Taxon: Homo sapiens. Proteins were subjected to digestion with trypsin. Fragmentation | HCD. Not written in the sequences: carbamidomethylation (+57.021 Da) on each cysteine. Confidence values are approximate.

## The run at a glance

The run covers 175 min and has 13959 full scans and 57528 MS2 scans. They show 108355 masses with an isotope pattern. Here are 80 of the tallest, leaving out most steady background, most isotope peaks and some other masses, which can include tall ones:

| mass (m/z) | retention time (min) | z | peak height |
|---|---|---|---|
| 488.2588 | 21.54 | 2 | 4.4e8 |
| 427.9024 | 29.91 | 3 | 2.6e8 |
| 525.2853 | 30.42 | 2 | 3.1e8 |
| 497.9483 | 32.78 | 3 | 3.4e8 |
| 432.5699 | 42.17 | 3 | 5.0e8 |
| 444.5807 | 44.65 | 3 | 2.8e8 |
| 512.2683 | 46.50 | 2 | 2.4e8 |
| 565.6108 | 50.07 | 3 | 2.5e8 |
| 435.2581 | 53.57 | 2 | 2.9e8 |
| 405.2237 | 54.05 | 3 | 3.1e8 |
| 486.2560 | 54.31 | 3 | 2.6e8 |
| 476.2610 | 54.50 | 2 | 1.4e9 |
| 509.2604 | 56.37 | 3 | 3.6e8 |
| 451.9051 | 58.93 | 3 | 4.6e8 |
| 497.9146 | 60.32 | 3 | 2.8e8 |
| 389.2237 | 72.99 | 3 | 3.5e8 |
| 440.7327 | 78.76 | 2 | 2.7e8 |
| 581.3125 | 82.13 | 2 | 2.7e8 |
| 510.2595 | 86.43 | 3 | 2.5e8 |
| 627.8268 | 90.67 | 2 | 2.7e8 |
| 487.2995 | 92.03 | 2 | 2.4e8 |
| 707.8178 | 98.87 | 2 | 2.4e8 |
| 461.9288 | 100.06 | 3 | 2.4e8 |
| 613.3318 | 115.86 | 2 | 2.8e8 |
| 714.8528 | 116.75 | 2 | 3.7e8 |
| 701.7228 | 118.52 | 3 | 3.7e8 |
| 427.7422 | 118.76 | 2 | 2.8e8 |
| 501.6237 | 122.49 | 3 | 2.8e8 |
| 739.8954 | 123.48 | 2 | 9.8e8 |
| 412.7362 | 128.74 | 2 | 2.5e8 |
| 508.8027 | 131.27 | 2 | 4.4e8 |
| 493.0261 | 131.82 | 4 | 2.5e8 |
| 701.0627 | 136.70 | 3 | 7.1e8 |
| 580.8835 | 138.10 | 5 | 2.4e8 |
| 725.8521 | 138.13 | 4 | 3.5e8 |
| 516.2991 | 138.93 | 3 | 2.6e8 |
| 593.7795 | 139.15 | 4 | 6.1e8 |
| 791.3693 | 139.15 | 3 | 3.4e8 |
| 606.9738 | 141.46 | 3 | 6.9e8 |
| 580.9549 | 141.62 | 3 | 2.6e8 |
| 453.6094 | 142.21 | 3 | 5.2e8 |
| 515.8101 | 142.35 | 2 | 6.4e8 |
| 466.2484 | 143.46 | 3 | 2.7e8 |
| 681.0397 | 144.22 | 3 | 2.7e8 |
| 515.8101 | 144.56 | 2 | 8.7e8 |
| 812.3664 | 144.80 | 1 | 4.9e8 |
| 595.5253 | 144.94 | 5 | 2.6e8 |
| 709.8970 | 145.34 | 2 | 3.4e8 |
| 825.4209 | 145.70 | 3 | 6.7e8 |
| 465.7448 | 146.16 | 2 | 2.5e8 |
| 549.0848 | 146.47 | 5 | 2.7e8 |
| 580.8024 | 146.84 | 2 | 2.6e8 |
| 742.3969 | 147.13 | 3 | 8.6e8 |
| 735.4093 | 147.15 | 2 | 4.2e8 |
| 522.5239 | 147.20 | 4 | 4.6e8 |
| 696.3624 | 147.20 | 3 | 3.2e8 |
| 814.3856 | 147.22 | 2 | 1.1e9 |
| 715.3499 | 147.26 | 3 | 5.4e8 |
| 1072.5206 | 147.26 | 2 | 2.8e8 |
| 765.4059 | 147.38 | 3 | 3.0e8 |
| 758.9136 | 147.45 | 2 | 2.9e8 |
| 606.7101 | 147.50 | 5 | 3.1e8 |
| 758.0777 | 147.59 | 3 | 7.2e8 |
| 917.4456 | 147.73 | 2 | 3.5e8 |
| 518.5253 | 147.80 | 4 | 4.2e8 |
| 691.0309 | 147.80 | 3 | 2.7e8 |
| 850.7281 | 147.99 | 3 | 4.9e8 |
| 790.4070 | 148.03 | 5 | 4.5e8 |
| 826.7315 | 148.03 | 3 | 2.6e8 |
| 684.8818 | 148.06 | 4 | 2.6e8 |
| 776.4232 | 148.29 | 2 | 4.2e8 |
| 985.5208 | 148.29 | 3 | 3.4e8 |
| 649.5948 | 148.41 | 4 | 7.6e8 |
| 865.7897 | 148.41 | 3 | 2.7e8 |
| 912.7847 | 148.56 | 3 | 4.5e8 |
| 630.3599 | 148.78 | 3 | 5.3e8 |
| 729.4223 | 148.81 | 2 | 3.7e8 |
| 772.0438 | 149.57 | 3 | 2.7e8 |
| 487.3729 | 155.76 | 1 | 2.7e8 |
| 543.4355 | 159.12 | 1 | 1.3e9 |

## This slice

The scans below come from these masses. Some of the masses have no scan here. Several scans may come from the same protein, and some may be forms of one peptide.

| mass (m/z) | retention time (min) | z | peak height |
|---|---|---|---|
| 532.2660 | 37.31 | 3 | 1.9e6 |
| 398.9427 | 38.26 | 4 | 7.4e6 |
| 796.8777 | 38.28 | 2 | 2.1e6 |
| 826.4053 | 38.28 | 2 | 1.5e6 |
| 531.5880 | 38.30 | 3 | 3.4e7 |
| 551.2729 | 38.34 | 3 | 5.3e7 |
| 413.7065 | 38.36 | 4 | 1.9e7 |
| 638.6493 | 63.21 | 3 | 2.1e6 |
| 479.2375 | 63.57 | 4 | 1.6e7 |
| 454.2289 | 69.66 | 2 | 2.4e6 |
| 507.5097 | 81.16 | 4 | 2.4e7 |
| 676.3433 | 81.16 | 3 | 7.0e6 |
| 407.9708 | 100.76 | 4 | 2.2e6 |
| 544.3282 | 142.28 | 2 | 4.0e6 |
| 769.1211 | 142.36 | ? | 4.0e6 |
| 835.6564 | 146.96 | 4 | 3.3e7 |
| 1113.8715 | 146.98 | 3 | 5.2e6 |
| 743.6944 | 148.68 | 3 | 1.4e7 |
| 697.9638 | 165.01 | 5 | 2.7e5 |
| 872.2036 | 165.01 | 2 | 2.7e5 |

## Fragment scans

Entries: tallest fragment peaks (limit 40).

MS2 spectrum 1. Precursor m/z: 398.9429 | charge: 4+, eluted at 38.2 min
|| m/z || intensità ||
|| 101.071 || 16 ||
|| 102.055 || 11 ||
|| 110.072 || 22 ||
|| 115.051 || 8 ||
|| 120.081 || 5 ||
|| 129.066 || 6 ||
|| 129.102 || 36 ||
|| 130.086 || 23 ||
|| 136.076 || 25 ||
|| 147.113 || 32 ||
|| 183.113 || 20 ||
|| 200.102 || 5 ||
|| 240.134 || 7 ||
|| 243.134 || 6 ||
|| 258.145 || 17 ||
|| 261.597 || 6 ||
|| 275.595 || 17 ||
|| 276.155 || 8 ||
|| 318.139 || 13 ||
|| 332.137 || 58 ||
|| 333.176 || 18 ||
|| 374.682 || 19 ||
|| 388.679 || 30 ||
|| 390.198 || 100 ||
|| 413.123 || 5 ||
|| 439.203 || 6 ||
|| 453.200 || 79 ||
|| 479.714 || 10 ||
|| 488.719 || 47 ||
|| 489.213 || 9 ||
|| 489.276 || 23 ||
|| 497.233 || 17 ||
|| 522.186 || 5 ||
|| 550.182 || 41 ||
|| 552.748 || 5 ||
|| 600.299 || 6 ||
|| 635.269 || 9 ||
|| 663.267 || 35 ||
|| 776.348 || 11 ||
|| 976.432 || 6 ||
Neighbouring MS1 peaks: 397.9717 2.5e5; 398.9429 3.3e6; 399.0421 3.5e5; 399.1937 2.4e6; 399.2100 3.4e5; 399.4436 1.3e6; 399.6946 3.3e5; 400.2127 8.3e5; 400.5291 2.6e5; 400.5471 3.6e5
Assignment: HCDHLIEAQVGGEK (prob. 99%)
From: Aconitate hydratase, mitochondrial (ACO2, Q99798)
Peaks accounted for: 390.198 [y4] | 453.200 [b7++] | 332.137 [b5++] | 488.719 [b8++] | 550.182 [b4] | 129.102 [y1-H2O] | 663.267 [b5] | 147.113 [y1] | 388.679 [b6++] | 130.086 [y1-NH3] | 110.072 [H immonium] | 333.176 [y3] | 258.145 [y2-H2O] | 275.595 [b4++] | 101.071 [Q immonium] | 102.055 [E immonium] | 776.348 [b6] | 479.714 [b8-H2O++] | 635.269 [a5] | 115.051 [int(GG)] | 276.155 [y2] | 976.432 [b8] | 243.134 [int(IE)] | 600.299 [y6-NH3] | 552.748 [b9++] | 200.102 [int(AQ)] | 413.123 [b3] | 522.186 [a4]

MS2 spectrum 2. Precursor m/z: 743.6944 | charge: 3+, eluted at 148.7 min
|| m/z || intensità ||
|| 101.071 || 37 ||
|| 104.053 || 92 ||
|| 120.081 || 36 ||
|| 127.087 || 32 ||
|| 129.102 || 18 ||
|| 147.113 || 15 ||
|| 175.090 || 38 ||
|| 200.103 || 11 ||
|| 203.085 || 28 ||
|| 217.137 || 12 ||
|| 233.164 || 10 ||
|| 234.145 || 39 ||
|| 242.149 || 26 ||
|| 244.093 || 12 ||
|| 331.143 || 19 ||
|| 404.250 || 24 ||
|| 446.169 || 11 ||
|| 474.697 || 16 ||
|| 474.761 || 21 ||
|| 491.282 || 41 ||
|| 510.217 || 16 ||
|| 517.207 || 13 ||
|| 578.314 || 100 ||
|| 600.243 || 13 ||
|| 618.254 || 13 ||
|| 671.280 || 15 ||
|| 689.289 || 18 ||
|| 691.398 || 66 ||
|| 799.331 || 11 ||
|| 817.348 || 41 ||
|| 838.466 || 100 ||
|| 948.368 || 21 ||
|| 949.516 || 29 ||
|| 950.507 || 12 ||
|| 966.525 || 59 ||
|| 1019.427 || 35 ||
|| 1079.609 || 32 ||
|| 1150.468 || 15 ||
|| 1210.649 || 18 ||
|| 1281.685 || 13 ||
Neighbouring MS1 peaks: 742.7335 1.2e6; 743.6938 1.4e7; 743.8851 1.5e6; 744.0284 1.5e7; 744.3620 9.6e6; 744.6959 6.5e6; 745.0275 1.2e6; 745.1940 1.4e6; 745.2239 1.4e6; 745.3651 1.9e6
Assignment: AMQDATAQMAMLQFISSGLSK (prob. 99%)
From: Aconitate hydratase, mitochondrial (ACO2, Q99798)
Peaks accounted for: 578.314 [y6] | 838.466 [y8] | 104.053 [M immonium] | 691.398 [y7] | 966.525 [y9] | 491.282 [y5] | 817.348 [b8] | 234.145 [y2] | 175.090 [a2] | 101.071 [Q immonium] | 120.081 [F immonium] | 1019.427 [b10] | 1079.609 [y10] | 203.085 [b2] | 242.149 [int(LQ)] | 404.250 [y4] | 474.761 [y9-H2O++] | 331.143 [b3] | 129.102 [y1-H2O] | 689.289 [b7] | 1210.649 [y11] | 147.113 [y1] | 671.280 [b7-H2O] | 1150.468 [b11] | 517.207 [b5] | 600.243 [b6-H2O] | 618.254 [b6] | 1281.685 [y12] | 244.093 [int(QD)] | 200.103 [int(AQ)] | 446.169 [b4]

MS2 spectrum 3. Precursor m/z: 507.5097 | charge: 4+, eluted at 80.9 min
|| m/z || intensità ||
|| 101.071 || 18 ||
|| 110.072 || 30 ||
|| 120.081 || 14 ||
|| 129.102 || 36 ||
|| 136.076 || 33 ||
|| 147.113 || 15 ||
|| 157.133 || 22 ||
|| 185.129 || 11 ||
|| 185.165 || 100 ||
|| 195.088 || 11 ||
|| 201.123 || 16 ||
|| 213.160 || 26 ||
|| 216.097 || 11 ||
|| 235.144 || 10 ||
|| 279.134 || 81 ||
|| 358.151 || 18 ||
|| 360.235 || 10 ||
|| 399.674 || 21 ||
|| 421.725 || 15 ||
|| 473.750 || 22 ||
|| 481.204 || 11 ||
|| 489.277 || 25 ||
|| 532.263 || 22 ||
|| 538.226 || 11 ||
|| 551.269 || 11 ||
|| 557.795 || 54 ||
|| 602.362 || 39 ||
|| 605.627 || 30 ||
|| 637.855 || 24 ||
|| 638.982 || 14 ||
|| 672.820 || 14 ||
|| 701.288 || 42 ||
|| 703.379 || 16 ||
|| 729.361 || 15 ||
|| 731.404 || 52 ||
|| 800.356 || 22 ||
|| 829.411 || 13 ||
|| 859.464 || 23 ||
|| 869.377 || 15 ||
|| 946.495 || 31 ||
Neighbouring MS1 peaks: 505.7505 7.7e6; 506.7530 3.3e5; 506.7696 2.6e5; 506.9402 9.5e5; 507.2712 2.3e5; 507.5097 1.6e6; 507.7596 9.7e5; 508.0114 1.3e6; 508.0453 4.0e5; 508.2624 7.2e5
Assignment: IVYGHLDDPASQEIERGK (prob. 99%)
From: Aconitate hydratase, mitochondrial (ACO2, Q99798)
Peaks accounted for: 185.165 [a2] | 557.795 [y10++] | 731.404 [y6] | 602.362 [y5] | 129.102 [y1-H2O] | 136.076 [Y immonium] | 946.495 [y8] | 110.072 [H immonium] | 605.627 [y16+++] | 213.160 [b2] | 489.277 [y4] | 859.464 [y7] | 473.750 [y8++] | 532.263 [y14+++] | 358.151 [int(YGH)] | 101.071 [Q immonium] | 421.725 [y7-NH3++] | 729.361 [y13++] | 147.113 [y1] | 672.820 [y12++] | 551.269 [y15+++] | 216.097 [int(SQ)] | 481.204 [int(HLDD)] | 195.088 [int(GH)] | 360.235 [y3]

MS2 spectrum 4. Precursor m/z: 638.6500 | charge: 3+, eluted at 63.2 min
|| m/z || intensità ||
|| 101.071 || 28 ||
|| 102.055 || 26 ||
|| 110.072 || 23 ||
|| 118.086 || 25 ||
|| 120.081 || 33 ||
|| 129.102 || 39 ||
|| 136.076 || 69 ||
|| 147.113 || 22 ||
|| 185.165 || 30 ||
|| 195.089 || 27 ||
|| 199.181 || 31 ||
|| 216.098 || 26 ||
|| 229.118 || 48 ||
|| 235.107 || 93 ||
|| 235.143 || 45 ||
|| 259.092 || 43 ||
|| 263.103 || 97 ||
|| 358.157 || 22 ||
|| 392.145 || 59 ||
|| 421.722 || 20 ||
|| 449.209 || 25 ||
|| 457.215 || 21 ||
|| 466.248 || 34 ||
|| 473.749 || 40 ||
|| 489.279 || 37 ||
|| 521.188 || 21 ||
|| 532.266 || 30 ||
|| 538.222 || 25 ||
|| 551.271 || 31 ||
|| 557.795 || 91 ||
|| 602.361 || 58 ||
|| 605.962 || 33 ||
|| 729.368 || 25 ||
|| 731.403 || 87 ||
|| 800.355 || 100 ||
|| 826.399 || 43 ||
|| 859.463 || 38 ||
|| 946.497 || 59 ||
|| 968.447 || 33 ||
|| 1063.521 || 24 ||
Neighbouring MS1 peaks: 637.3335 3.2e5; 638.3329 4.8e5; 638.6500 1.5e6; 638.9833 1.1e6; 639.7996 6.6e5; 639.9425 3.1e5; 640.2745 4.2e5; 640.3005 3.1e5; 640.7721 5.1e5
Compared with scan 3, this peptide measures about 113.08 Da lighter. Recurring here: scan 3's y6, y7, y8, y8++, y10++, y13++, y14+++ and y15+++.
Assignment: VYGHLDDPASQEIERGK (prob. 99%)
From: Aconitate hydratase, mitochondrial (ACO2, Q99798)
Peaks accounted for: 800.355 [b7] | 557.795 [y10++] | 731.403 [y6] | 136.076 [Y immonium] | 946.497 [y8] | 602.361 [y5] | 229.118 [int(LD)] | 235.143 [a2] | 826.399 [y15++] | 473.749 [y8++] | 129.102 [y1-H2O] | 859.463 [y7] | 489.279 [y4] | 968.447 [b9] | 551.271 [y15+++] | 532.266 [y14+++] | 101.071 [Q immonium] | 195.089 [int(GH)] | 102.055 [E immonium] | 216.098 [int(SQ)] | 449.209 [b8++] | 729.368 [y13++] | 110.072 [H immonium] | 147.113 [y1] | 457.215 [b4] | 421.722 [y7-NH3++]

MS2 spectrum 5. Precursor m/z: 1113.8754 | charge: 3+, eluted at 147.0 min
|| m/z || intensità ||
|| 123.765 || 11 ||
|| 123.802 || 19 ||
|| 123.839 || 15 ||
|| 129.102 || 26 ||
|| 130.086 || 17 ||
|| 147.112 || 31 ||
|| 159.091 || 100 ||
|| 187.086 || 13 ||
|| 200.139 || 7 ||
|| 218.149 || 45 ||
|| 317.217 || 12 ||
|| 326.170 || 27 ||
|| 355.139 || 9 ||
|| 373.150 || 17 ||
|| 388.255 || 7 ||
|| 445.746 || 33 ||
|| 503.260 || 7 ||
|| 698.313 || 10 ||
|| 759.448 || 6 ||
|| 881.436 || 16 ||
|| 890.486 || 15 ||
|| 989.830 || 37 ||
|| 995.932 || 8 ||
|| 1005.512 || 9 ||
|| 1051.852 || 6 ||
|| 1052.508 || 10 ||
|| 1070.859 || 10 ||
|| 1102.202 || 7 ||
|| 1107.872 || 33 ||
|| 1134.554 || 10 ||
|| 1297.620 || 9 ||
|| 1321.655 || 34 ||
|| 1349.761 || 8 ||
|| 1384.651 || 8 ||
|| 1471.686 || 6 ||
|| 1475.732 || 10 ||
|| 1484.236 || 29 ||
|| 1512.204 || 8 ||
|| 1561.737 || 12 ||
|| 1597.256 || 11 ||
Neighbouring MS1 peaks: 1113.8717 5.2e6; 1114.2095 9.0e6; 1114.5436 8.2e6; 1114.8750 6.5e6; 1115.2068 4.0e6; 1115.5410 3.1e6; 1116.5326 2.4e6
Assignment: EGWPLDIRVGLIGSCTNSSYEDMGRSAAVAK (prob. 90%)
From: Aconitate hydratase, mitochondrial (ACO2, Q99798)
Peaks accounted for: 159.091 [W immonium] | 218.149 [y2] | 989.830 [y28+++] | 1321.655 [y25++] | 1107.872 [precursor-H2O+++] | 445.746 [y9++] | 147.112 [y1] | 1484.236 [y28++] | 326.170 [int(PLD)] | 129.102 [y1-H2O] | 373.150 [b3] | 130.086 [y1-NH3] | 890.486 [y9] | 317.217 [y3] | 1561.737 [b29++] | 1597.256 [b30++] | 1070.859 [y30+++] | 698.313 [b6] | 1134.554 [y11] | 1475.732 [y28-NH3++] | 1005.512 [y10] | 355.139 [b3-H2O] | 1297.620 [y12] | 1384.651 [y13] | 1512.204 [b28++] | 1349.761 [b12] | 995.932 [y19++] | 388.255 [y4] | 200.139 [y2-H2O] | 503.260 [y10++] | 1051.852 [y29+++] | 759.448 [y8] | 1471.686 [y14]

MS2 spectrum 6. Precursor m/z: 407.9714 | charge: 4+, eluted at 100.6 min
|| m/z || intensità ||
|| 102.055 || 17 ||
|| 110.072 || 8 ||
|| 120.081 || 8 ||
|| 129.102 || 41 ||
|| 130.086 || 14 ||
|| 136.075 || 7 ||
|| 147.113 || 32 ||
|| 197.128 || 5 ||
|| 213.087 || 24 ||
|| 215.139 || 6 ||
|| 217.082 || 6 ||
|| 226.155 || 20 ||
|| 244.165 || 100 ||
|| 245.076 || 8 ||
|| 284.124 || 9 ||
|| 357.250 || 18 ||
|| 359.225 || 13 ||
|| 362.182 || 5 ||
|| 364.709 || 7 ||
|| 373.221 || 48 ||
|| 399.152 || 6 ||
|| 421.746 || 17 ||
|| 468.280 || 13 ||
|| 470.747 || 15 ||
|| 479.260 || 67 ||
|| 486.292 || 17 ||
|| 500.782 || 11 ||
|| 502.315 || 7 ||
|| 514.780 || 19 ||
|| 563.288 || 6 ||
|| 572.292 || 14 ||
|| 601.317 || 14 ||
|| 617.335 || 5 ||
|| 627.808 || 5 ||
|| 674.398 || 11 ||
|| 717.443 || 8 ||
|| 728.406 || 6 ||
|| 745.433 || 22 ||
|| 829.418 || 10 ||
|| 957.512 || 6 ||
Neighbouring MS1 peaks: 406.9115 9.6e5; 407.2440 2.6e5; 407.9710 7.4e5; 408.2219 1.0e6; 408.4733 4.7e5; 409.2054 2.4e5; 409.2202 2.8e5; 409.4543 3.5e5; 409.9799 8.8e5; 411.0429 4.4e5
Assignment: KFRLEAPDADELPK (prob. 99%)
From: Aconitate hydratase, mitochondrial (ACO2, Q99798)
Peaks accounted for: 244.165 [y2] | 479.260 [b8++] | 373.221 [b6++] | 129.102 [y1-H2O] | 147.113 [y1] | 213.087 [int(PD)] | 745.433 [b6] | 226.155 [y2-H2O] | 514.780 [b9++] | 357.250 [y3] | 421.746 [b7++] | 102.055 [E immonium] | 486.292 [y4] | 470.747 [b8-NH3++] | 572.292 [b10++] | 601.317 [y5] | 130.086 [y1-NH3] | 468.280 [y4-H2O] | 674.398 [b5] | 284.124 [int(APD)] | 717.443 [a6] | 245.076 [int(DE)] | 120.081 [F immonium] | 364.709 [b6-NH3++] | 728.406 [b6-NH3] | 399.152 [int(PDAD)] | 563.288 [b10-H2O++] | 217.082 [int(DE-CO)] | 957.512 [b8] | 627.808 [b11-H2O++]

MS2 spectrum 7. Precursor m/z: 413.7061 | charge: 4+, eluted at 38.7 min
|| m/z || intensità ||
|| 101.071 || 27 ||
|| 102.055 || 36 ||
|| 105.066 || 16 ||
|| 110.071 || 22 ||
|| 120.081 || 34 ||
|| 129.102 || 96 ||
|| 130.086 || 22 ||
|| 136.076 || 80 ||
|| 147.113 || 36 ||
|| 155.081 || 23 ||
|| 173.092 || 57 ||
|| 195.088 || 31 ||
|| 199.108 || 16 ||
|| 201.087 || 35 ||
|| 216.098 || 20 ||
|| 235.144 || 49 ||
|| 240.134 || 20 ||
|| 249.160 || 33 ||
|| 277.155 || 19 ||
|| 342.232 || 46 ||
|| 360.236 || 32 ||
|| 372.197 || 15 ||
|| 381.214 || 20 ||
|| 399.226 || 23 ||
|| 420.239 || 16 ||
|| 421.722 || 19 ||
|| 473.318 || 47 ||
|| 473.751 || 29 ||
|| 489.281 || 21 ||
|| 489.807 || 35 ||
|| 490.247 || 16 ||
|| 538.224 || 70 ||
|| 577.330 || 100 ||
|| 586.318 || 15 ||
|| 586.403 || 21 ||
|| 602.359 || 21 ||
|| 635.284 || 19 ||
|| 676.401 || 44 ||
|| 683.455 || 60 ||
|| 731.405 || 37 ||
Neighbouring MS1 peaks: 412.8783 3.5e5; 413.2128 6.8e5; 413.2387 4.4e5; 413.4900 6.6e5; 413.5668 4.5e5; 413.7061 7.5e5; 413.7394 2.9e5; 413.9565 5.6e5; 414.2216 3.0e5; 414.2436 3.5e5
Against scan 4, this peptide measures about 262.13 Da lighter. Recurring here: scan 4's y1, y4, y5, y6 and y8++. Moved by the same mass: that scan's b4 to 195.088 (b2 here), b7 to 538.224 (b5 here).
Assignment: GHLDDPASQEIERGK (prob. 99%)
From: Aconitate hydratase, mitochondrial (ACO2, Q99798)
Peaks accounted for: 129.102 [y1-H2O] | 538.224 [b5] | 731.405 [y6] | 102.055 [E immonium] | 147.113 [y1] | 360.236 [y3] | 195.088 [b2] | 473.751 [y8++] | 101.071 [Q immonium] | 110.071 [H immonium] | 130.086 [y1-NH3] | 602.359 [y5] | 489.281 [y4] | 421.722 [y7-NH3++] | 635.284 [b6] | 372.197 [y10+++]

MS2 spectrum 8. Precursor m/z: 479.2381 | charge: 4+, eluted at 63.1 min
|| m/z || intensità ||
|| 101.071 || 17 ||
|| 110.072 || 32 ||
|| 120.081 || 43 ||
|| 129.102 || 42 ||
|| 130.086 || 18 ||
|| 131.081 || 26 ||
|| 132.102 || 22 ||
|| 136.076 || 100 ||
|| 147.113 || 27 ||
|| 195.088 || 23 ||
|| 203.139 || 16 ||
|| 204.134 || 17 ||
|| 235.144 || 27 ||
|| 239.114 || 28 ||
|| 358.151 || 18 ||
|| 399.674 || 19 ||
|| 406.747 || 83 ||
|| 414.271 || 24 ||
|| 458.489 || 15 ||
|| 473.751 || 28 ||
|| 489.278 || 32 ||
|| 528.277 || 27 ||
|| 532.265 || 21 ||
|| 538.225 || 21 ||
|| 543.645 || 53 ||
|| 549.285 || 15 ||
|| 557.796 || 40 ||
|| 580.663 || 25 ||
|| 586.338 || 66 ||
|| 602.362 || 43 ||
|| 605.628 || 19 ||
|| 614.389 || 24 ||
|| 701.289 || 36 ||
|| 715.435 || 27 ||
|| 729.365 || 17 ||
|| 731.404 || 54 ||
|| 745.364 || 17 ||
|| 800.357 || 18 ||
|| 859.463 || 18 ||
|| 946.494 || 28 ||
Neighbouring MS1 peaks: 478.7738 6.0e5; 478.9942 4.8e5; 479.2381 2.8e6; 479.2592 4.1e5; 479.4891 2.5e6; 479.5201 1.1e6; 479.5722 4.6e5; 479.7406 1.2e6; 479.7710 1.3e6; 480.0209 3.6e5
Same neutral mass as scan 4, at another charge and at about the same time. Shared peaks include that scan's y5, y6, y7, y8, y8++, y10++, y13++ and y14+++.
Assignment: VYGHLDDPASQEIERGK (prob. 99%)
From: Aconitate hydratase, mitochondrial (ACO2, Q99798)
Peaks accounted for: 136.076 [Y immonium] | 731.404 [y6] | 602.362 [y5] | 129.102 [y1-H2O] | 557.796 [y10++] | 110.072 [H immonium] | 489.278 [y4] | 473.751 [y8++] | 946.494 [y8] | 147.113 [y1] | 528.277 [int(EIER)] | 235.144 [a2] | 195.088 [int(GH)] | 532.265 [y14+++] | 605.628 [y16+++] | 130.086 [y1-NH3] | 859.463 [y7] | 800.357 [b7] | 358.151 [int(YGH)] | 204.134 [y2] | 101.071 [Q immonium] | 729.365 [y13++] | 549.285 [y10-NH3++]

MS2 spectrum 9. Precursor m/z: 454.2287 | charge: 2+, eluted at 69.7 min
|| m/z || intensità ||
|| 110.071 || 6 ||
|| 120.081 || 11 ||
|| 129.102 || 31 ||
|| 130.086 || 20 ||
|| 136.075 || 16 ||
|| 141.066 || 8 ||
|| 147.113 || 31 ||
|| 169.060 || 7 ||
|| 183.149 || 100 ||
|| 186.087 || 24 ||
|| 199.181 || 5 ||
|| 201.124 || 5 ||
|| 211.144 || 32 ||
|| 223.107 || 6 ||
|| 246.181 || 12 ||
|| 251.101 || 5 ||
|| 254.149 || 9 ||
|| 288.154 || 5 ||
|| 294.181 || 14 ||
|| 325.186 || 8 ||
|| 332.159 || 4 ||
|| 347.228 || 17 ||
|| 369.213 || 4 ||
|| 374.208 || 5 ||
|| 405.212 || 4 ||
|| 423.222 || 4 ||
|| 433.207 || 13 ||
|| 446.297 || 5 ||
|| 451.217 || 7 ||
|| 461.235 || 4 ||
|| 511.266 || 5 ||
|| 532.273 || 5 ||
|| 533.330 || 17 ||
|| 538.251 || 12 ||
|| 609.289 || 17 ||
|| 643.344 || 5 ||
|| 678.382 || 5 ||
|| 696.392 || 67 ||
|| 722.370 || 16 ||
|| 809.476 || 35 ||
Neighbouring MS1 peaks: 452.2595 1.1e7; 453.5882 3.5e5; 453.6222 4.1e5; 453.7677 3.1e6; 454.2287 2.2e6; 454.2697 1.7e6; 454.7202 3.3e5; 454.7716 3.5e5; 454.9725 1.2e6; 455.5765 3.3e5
Assignment: ANLADEFK (prob. 99%)
From: Aconitate hydratase, mitochondrial (ACO2, Q99798)
Peaks accounted for: 129.102 [y1-H2O] | 147.113 [y1] | 186.087 [b2] | 130.086 [y1-NH3] | 609.289 [y5] | 722.370 [y6] | 294.181 [y2] | 538.251 [y4] | 120.081 [F immonium] | 169.060 [b2-NH3] | 405.212 [y3-H2O] | 423.222 [y3]

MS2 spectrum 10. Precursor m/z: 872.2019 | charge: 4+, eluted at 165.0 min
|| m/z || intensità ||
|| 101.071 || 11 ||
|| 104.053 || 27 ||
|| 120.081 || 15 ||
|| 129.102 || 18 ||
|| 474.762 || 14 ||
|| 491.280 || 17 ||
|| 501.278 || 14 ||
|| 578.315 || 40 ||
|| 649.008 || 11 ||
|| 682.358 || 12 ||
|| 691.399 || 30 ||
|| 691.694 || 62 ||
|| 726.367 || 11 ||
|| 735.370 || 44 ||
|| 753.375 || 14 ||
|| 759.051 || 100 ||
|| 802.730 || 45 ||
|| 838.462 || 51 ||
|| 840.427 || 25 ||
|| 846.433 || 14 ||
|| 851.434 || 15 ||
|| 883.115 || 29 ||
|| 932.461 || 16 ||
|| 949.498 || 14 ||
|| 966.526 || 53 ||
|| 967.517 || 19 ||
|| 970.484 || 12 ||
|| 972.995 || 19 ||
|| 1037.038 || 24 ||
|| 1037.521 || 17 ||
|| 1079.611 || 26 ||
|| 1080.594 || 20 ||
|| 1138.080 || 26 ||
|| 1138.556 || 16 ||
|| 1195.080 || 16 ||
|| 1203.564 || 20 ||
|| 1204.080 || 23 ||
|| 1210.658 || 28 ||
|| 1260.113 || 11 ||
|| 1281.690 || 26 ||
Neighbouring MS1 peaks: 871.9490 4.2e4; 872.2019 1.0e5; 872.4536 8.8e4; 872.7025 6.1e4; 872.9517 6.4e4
Assignment: SYLRLRPDRVAMQDATAQMAMLQFISSGLSK via the M+1 peak (prob. 90%)
From: Aconitate hydratase, mitochondrial (ACO2, Q99798)
Peaks accounted for: 759.051 [b20+++] | 691.694 [b18+++] | 966.526 [y9] | 838.462 [y8] | 802.730 [b21+++] | 735.370 [b19+++] | 578.315 [y6] | 691.399 [y7] | 883.115 [b23+++] | 1210.658 [y11] | 104.053 [M immonium] | 1079.611 [y10] | 1138.080 [b20++] | 1281.690 [y12] | 840.427 [b22+++] | 1037.038 [b18++] | 972.995 [b17++] | 129.102 [y1-H2O] | 491.280 [y5] | 1195.080 [b21-NH3++] | 851.434 [b14++] | 120.081 [F immonium] | 474.762 [y9-H2O++] | 949.498 [y9-NH3] | 501.278 [b8++] | 649.008 [b17+++] | 101.071 [Q immonium]

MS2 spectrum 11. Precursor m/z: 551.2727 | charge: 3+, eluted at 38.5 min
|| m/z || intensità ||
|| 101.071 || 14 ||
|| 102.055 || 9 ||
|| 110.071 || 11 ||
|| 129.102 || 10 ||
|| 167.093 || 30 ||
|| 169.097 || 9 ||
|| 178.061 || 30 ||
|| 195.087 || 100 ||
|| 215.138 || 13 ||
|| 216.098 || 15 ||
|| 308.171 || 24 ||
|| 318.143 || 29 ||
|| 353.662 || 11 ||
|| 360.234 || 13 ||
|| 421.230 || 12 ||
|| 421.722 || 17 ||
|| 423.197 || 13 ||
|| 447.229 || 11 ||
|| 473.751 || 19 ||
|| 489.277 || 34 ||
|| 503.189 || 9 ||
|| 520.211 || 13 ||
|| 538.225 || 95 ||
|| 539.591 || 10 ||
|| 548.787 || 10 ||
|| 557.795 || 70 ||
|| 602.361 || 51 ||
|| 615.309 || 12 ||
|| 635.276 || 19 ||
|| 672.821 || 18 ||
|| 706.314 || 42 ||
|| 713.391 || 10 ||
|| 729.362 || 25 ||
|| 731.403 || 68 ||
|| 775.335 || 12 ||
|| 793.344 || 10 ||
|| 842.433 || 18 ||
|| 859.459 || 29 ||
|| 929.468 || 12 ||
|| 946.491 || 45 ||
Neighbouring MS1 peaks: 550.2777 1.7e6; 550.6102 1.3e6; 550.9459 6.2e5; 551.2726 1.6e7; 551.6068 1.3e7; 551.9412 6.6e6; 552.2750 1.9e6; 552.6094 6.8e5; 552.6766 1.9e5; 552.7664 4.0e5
The same neutral mass as scan 7, in a different charge state and at about the same time. Recurring here: scan 7's b2, b5, b6, y3, y4, y5, y6 and y8++.
Assignment: GHLDDPASQEIERGK (prob. 99%)
From: Aconitate hydratase, mitochondrial (ACO2, Q99798)
Peaks accounted for: 195.087 [b2] | 538.225 [b5] | 557.795 [y10++] | 731.403 [y6] | 602.361 [y5] | 946.491 [y8] | 706.314 [b7] | 489.277 [y4] | 167.093 [a2] | 859.459 [y7] | 318.143 [b6++] | 729.362 [y13++] | 308.171 [b3] | 635.276 [b6] | 473.751 [y8++] | 672.821 [y12++] | 842.433 [y7-NH3] | 421.722 [y7-NH3++] | 216.098 [int(SQ)] | 101.071 [Q immonium] | 423.197 [b4] | 360.234 [y3] | 520.211 [b5-H2O] | 775.335 [b8-H2O] | 615.309 [y11++] | 929.468 [y8-NH3] | 421.230 [y7-H2O++] | 353.662 [b7++] | 110.071 [H immonium] | 548.787 [y10-H2O++] | 793.344 [b8] | 713.391 [y6-H2O] | 129.102 [y1-H2O] | 169.097 [int(PA)] | 102.055 [E immonium]

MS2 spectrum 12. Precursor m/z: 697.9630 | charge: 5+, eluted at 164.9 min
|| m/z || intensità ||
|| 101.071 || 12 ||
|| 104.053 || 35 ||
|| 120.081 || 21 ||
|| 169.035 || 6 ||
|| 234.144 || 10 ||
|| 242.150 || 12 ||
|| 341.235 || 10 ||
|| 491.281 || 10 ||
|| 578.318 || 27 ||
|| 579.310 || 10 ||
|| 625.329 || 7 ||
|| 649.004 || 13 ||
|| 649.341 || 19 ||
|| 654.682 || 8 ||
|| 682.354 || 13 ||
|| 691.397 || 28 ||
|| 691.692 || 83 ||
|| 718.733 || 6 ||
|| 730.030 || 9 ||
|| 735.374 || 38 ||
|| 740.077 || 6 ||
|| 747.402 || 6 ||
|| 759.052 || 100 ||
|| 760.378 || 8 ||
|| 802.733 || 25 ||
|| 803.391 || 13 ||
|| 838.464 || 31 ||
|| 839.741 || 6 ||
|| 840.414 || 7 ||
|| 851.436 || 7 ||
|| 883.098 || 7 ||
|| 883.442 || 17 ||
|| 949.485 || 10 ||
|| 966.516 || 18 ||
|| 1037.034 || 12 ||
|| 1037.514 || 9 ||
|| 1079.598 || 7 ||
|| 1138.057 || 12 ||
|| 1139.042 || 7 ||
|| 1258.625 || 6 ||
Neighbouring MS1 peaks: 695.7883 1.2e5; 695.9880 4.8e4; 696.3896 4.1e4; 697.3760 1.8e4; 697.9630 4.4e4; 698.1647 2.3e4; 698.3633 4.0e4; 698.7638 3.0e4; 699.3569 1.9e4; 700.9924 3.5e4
Assignment: SYLRLRPDRVAMQDATAQMAMLQFISSGLSK via the M+1 peak (prob. 90%)
From: Aconitate hydratase, mitochondrial (ACO2, Q99798)
Peaks accounted for: 759.052 [b20+++] | 691.692 [b18+++] | 735.374 [b19+++] | 104.053 [M immonium] | 838.464 [y8] | 691.397 [y7] | 578.318 [y6] | 802.733 [b21+++] | 120.081 [F immonium] | 649.341 [b17+++ M+1] | 966.516 [y9] | 883.442 [y17-H2O++] | 649.004 [b17+++] | 1037.034 [b18++] | 101.071 [Q immonium] | 1138.057 [b20++] | 242.150 [int(LQ)] | 234.144 [y2] | 491.281 [y5] | 949.485 [y9-NH3] | 883.098 [b23+++] | 851.436 [b14++] | 1079.598 [y10] | 840.414 [b22+++] | 625.329 [b16+++]

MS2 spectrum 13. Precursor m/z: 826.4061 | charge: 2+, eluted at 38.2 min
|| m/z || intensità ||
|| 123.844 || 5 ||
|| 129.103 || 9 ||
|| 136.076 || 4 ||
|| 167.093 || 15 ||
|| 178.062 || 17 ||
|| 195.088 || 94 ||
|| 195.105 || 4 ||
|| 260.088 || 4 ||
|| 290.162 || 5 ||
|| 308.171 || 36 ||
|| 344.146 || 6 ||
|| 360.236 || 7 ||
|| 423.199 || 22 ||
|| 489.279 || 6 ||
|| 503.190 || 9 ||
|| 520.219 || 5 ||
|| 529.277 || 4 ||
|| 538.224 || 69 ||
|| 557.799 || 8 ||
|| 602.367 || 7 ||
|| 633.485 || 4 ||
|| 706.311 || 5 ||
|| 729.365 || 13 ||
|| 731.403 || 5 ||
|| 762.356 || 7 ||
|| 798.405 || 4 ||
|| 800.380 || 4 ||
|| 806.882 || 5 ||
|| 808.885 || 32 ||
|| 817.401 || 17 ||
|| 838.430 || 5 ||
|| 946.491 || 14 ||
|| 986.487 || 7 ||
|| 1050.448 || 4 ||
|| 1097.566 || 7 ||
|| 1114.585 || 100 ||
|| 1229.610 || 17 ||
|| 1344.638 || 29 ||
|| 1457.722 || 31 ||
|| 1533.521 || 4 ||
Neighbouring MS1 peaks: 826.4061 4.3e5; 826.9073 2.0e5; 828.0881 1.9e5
The same neutral mass as scan 11, in a different charge state and at about the same time. Recurring here: scan 11's b7, y3, y4, y5, y6, y8, y10++ and y13++.
Assignment: GHLDDPASQEIERGK (prob. 99%)
From: Aconitate hydratase, mitochondrial (ACO2, Q99798)
Peaks accounted for: 1114.585 [y10] | 195.088 [b2] | 538.224 [b5] | 308.171 [b3] | 1457.722 [y13] | 1344.638 [y12] | 423.199 [b4] | 817.401 [precursor-H2O++] | 1229.610 [y11] | 167.093 [a2] | 946.491 [y8] | 729.365 [y13++] | 129.103 [y1-H2O] | 557.799 [y10++] | 360.236 [y3] | 602.367 [y5] | 1097.566 [y10-NH3] | 344.146 [int(LDD)] | 489.279 [y4] | 706.311 [b7] | 290.162 [b3-H2O] | 731.403 [y6] | 520.219 [b5-H2O] | 1050.448 [b10]

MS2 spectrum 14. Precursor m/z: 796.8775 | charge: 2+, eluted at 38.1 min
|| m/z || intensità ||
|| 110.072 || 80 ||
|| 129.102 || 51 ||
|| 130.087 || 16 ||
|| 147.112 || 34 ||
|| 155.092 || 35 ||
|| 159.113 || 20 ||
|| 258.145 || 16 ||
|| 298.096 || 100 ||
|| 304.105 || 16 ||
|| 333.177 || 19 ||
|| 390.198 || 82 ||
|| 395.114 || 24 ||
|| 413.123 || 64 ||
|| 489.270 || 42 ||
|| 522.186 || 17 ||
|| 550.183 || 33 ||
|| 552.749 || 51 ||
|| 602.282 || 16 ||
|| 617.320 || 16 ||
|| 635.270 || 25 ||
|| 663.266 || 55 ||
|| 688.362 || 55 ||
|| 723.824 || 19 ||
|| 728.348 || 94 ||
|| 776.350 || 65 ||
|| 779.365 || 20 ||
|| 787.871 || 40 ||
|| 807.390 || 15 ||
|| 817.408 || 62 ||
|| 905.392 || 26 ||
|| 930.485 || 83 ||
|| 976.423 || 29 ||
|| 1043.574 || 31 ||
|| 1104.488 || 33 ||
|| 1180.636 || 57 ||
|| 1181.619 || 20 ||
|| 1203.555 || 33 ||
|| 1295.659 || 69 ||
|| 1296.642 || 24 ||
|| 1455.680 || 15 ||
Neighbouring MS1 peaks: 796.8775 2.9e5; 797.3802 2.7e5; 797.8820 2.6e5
The same neutral mass as scan 1, in a different charge state and at about the same time. The peaks in common include that scan's b4, b5, b6, b8, b9++, y1, y3 and y4.
Assignment: HCDHLIEAQVGGEK (prob. 99%)
From: Aconitate hydratase, mitochondrial (ACO2, Q99798)
Peaks accounted for: 298.096 [b2] | 728.348 [y13++] | 930.485 [y9] | 390.198 [y4] | 110.072 [H immonium] | 1295.659 [y12] | 776.350 [b6] | 413.123 [b3] | 817.408 [y8] | 1180.636 [y11] | 663.266 [b5] | 688.362 [y7] | 129.102 [y1-H2O] | 552.749 [b9++] | 489.270 [y5] | 787.871 [precursor-H2O++] | 147.112 [y1] | 1203.555 [b10] | 1104.488 [b9] | 550.183 [b4] | 1043.574 [y10] | 976.423 [b8] | 905.392 [b7] | 635.270 [a5] | 395.114 [b3-H2O] | 333.177 [y3] | 723.824 [b13++] | 522.186 [a4] | 602.282 [b10++] | 130.087 [y1-NH3] | 617.320 [y6] | 258.145 [y2-H2O] | 1455.680 [y13]

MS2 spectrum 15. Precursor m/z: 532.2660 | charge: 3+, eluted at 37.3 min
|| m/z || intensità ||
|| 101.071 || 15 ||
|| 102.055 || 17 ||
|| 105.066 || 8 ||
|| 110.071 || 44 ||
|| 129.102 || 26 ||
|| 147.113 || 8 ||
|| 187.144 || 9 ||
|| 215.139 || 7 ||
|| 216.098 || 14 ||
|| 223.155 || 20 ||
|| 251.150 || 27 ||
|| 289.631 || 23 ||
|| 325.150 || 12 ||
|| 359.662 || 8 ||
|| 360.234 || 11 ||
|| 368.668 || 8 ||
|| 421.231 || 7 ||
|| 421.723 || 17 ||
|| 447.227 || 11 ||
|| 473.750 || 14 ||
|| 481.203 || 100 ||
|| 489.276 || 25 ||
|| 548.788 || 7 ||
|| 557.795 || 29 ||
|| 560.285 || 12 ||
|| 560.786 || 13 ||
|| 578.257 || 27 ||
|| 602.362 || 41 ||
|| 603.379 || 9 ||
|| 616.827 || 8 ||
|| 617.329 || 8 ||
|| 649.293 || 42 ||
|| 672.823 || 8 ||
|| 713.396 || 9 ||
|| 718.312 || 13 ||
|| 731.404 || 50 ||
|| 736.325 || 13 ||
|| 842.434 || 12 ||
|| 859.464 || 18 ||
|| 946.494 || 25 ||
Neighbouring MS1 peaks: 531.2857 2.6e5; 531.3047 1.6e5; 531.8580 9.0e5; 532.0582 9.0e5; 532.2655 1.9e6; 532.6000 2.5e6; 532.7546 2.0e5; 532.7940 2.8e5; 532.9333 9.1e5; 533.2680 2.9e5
Against scan 7, the neutral mass is about 57.02 Da lighter. Recurring here: scan 7's y1, y3, y4, y5, y6 and y8++. Moved by the same mass: that scan's b5 to 481.203 (b4 here), b6 to 578.257 (b5 here).
Assignment: HLDDPASQEIERGK (prob. 99%)
From: Aconitate hydratase, mitochondrial (ACO2, Q99798)
Peaks accounted for: 481.203 [b4] | 731.404 [y6] | 110.071 [H immonium] | 649.293 [b6] | 602.362 [y5] | 557.795 [y10++] | 251.150 [b2] | 578.257 [b5] | 129.102 [y1-H2O] | 946.494 [y8] | 489.276 [y4] | 289.631 [b5++] | 223.155 [a2] | 859.464 [y7] | 102.055 [E immonium] | 421.723 [y7-NH3++] | 101.071 [Q immonium] | 473.750 [y8++] | 216.098 [int(SQ)] | 736.325 [b7] | 718.312 [b7-H2O] | 842.434 [y7-NH3] | 325.150 [b6++] | 360.234 [y3] | 713.396 [y6-H2O] | 368.668 [b7++] | 672.823 [y12++] | 359.662 [b7-H2O++] | 147.113 [y1] | 548.788 [y10-H2O++] | 421.231 [y7-H2O++]

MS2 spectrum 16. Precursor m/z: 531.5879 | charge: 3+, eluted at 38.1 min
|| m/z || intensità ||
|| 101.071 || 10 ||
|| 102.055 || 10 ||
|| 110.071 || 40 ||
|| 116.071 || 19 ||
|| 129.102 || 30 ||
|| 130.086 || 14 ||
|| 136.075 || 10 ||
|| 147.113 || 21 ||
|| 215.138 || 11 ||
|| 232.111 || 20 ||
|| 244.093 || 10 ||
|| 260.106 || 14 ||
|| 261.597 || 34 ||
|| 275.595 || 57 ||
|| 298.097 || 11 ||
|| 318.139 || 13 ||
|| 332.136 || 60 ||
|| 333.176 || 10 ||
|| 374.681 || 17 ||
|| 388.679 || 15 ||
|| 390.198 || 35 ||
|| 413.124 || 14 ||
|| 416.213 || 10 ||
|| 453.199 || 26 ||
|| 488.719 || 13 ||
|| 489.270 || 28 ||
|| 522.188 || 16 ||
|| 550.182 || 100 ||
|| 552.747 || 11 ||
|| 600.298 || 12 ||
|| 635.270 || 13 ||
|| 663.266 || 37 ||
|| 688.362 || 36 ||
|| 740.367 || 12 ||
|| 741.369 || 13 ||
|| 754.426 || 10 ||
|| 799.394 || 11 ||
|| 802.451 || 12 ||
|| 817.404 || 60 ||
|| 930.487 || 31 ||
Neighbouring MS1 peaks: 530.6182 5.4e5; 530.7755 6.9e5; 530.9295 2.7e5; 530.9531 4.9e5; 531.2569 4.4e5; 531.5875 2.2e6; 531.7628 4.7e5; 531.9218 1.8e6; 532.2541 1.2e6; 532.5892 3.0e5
The same neutral mass as scan 1, in a different charge state and at about the same time. Recurring here: scan 1's b5++, b6++, b7++, b8++, b9++, y1, y3 and y4.
Assignment: HCDHLIEAQVGGEK (prob. 99%)
From: Aconitate hydratase, mitochondrial (ACO2, Q99798)
Peaks accounted for: 550.182 [b4] | 817.404 [y8] | 332.136 [b5++] | 275.595 [b4++] | 110.071 [H immonium] | 663.266 [b5] | 688.362 [y7] | 390.198 [y4] | 930.487 [y9] | 129.102 [y1-H2O] | 489.270 [y5] | 453.199 [b7++] | 147.113 [y1] | 522.188 [a4] | 388.679 [b6++] | 413.124 [b3] | 130.086 [y1-NH3] | 635.270 [a5] | 488.719 [b8++] | 600.298 [y6-NH3] | 298.097 [b2] | 799.394 [y8-H2O] | 552.747 [b9++] | 102.055 [E immonium] | 101.071 [Q immonium] | 333.176 [y3] | 244.093 [int(GGE)]

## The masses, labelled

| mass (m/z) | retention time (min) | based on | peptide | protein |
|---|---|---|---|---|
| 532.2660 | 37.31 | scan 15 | HLDDPASQEIERGK | ACO2 |
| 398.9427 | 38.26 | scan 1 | HCDHLIEAQVGGEK | ACO2 |
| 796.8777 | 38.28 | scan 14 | HCDHLIEAQVGGEK | ACO2 |
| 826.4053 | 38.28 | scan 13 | GHLDDPASQEIERGK | ACO2 |
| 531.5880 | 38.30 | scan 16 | HCDHLIEAQVGGEK | ACO2 |
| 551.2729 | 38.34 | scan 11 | GHLDDPASQEIERGK | ACO2 |
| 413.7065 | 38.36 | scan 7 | GHLDDPASQEIERGK | ACO2 |
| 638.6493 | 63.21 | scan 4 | VYGHLDDPASQEIERGK | ACO2 |
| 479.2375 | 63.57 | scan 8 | VYGHLDDPASQEIERGK | ACO2 |
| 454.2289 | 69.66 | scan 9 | ANLADEFK | ACO2 |
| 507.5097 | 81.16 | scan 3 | IVYGHLDDPASQEIERGK | ACO2 |
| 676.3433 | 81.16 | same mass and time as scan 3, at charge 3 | IVYGHLDDPASQEIERGK | ACO2 |
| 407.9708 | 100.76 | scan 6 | KFRLEAPDADELPK | ACO2 |
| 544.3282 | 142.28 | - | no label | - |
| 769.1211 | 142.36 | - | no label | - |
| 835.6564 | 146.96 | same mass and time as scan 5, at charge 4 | EGWPLDIRVGLIGSCTNSSYEDMGRSAAVAK | ACO2 |
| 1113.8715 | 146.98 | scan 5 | EGWPLDIRVGLIGSCTNSSYEDMGRSAAVAK | ACO2 |
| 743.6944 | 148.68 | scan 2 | AMQDATAQMAMLQFISSGLSK | ACO2 |
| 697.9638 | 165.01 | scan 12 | SYLRLRPDRVAMQDATAQMAMLQFISSGLSK via the M+1 peak | ACO2 |
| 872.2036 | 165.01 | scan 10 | SYLRLRPDRVAMQDATAQMAMLQFISSGLSK via the M+1 peak | ACO2 |

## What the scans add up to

- Scans 1, 2, 3, 4, 5, 6, 7, 8, 9, 10, 11, 12, 13, 14, 15 and 16: 10 peptides of Aconitate hydratase, mitochondrial (ACO2, Q99798). These scans cover residues 69-117, 125-138, 316-323, 371-401 and 521-534 of its 780 residues.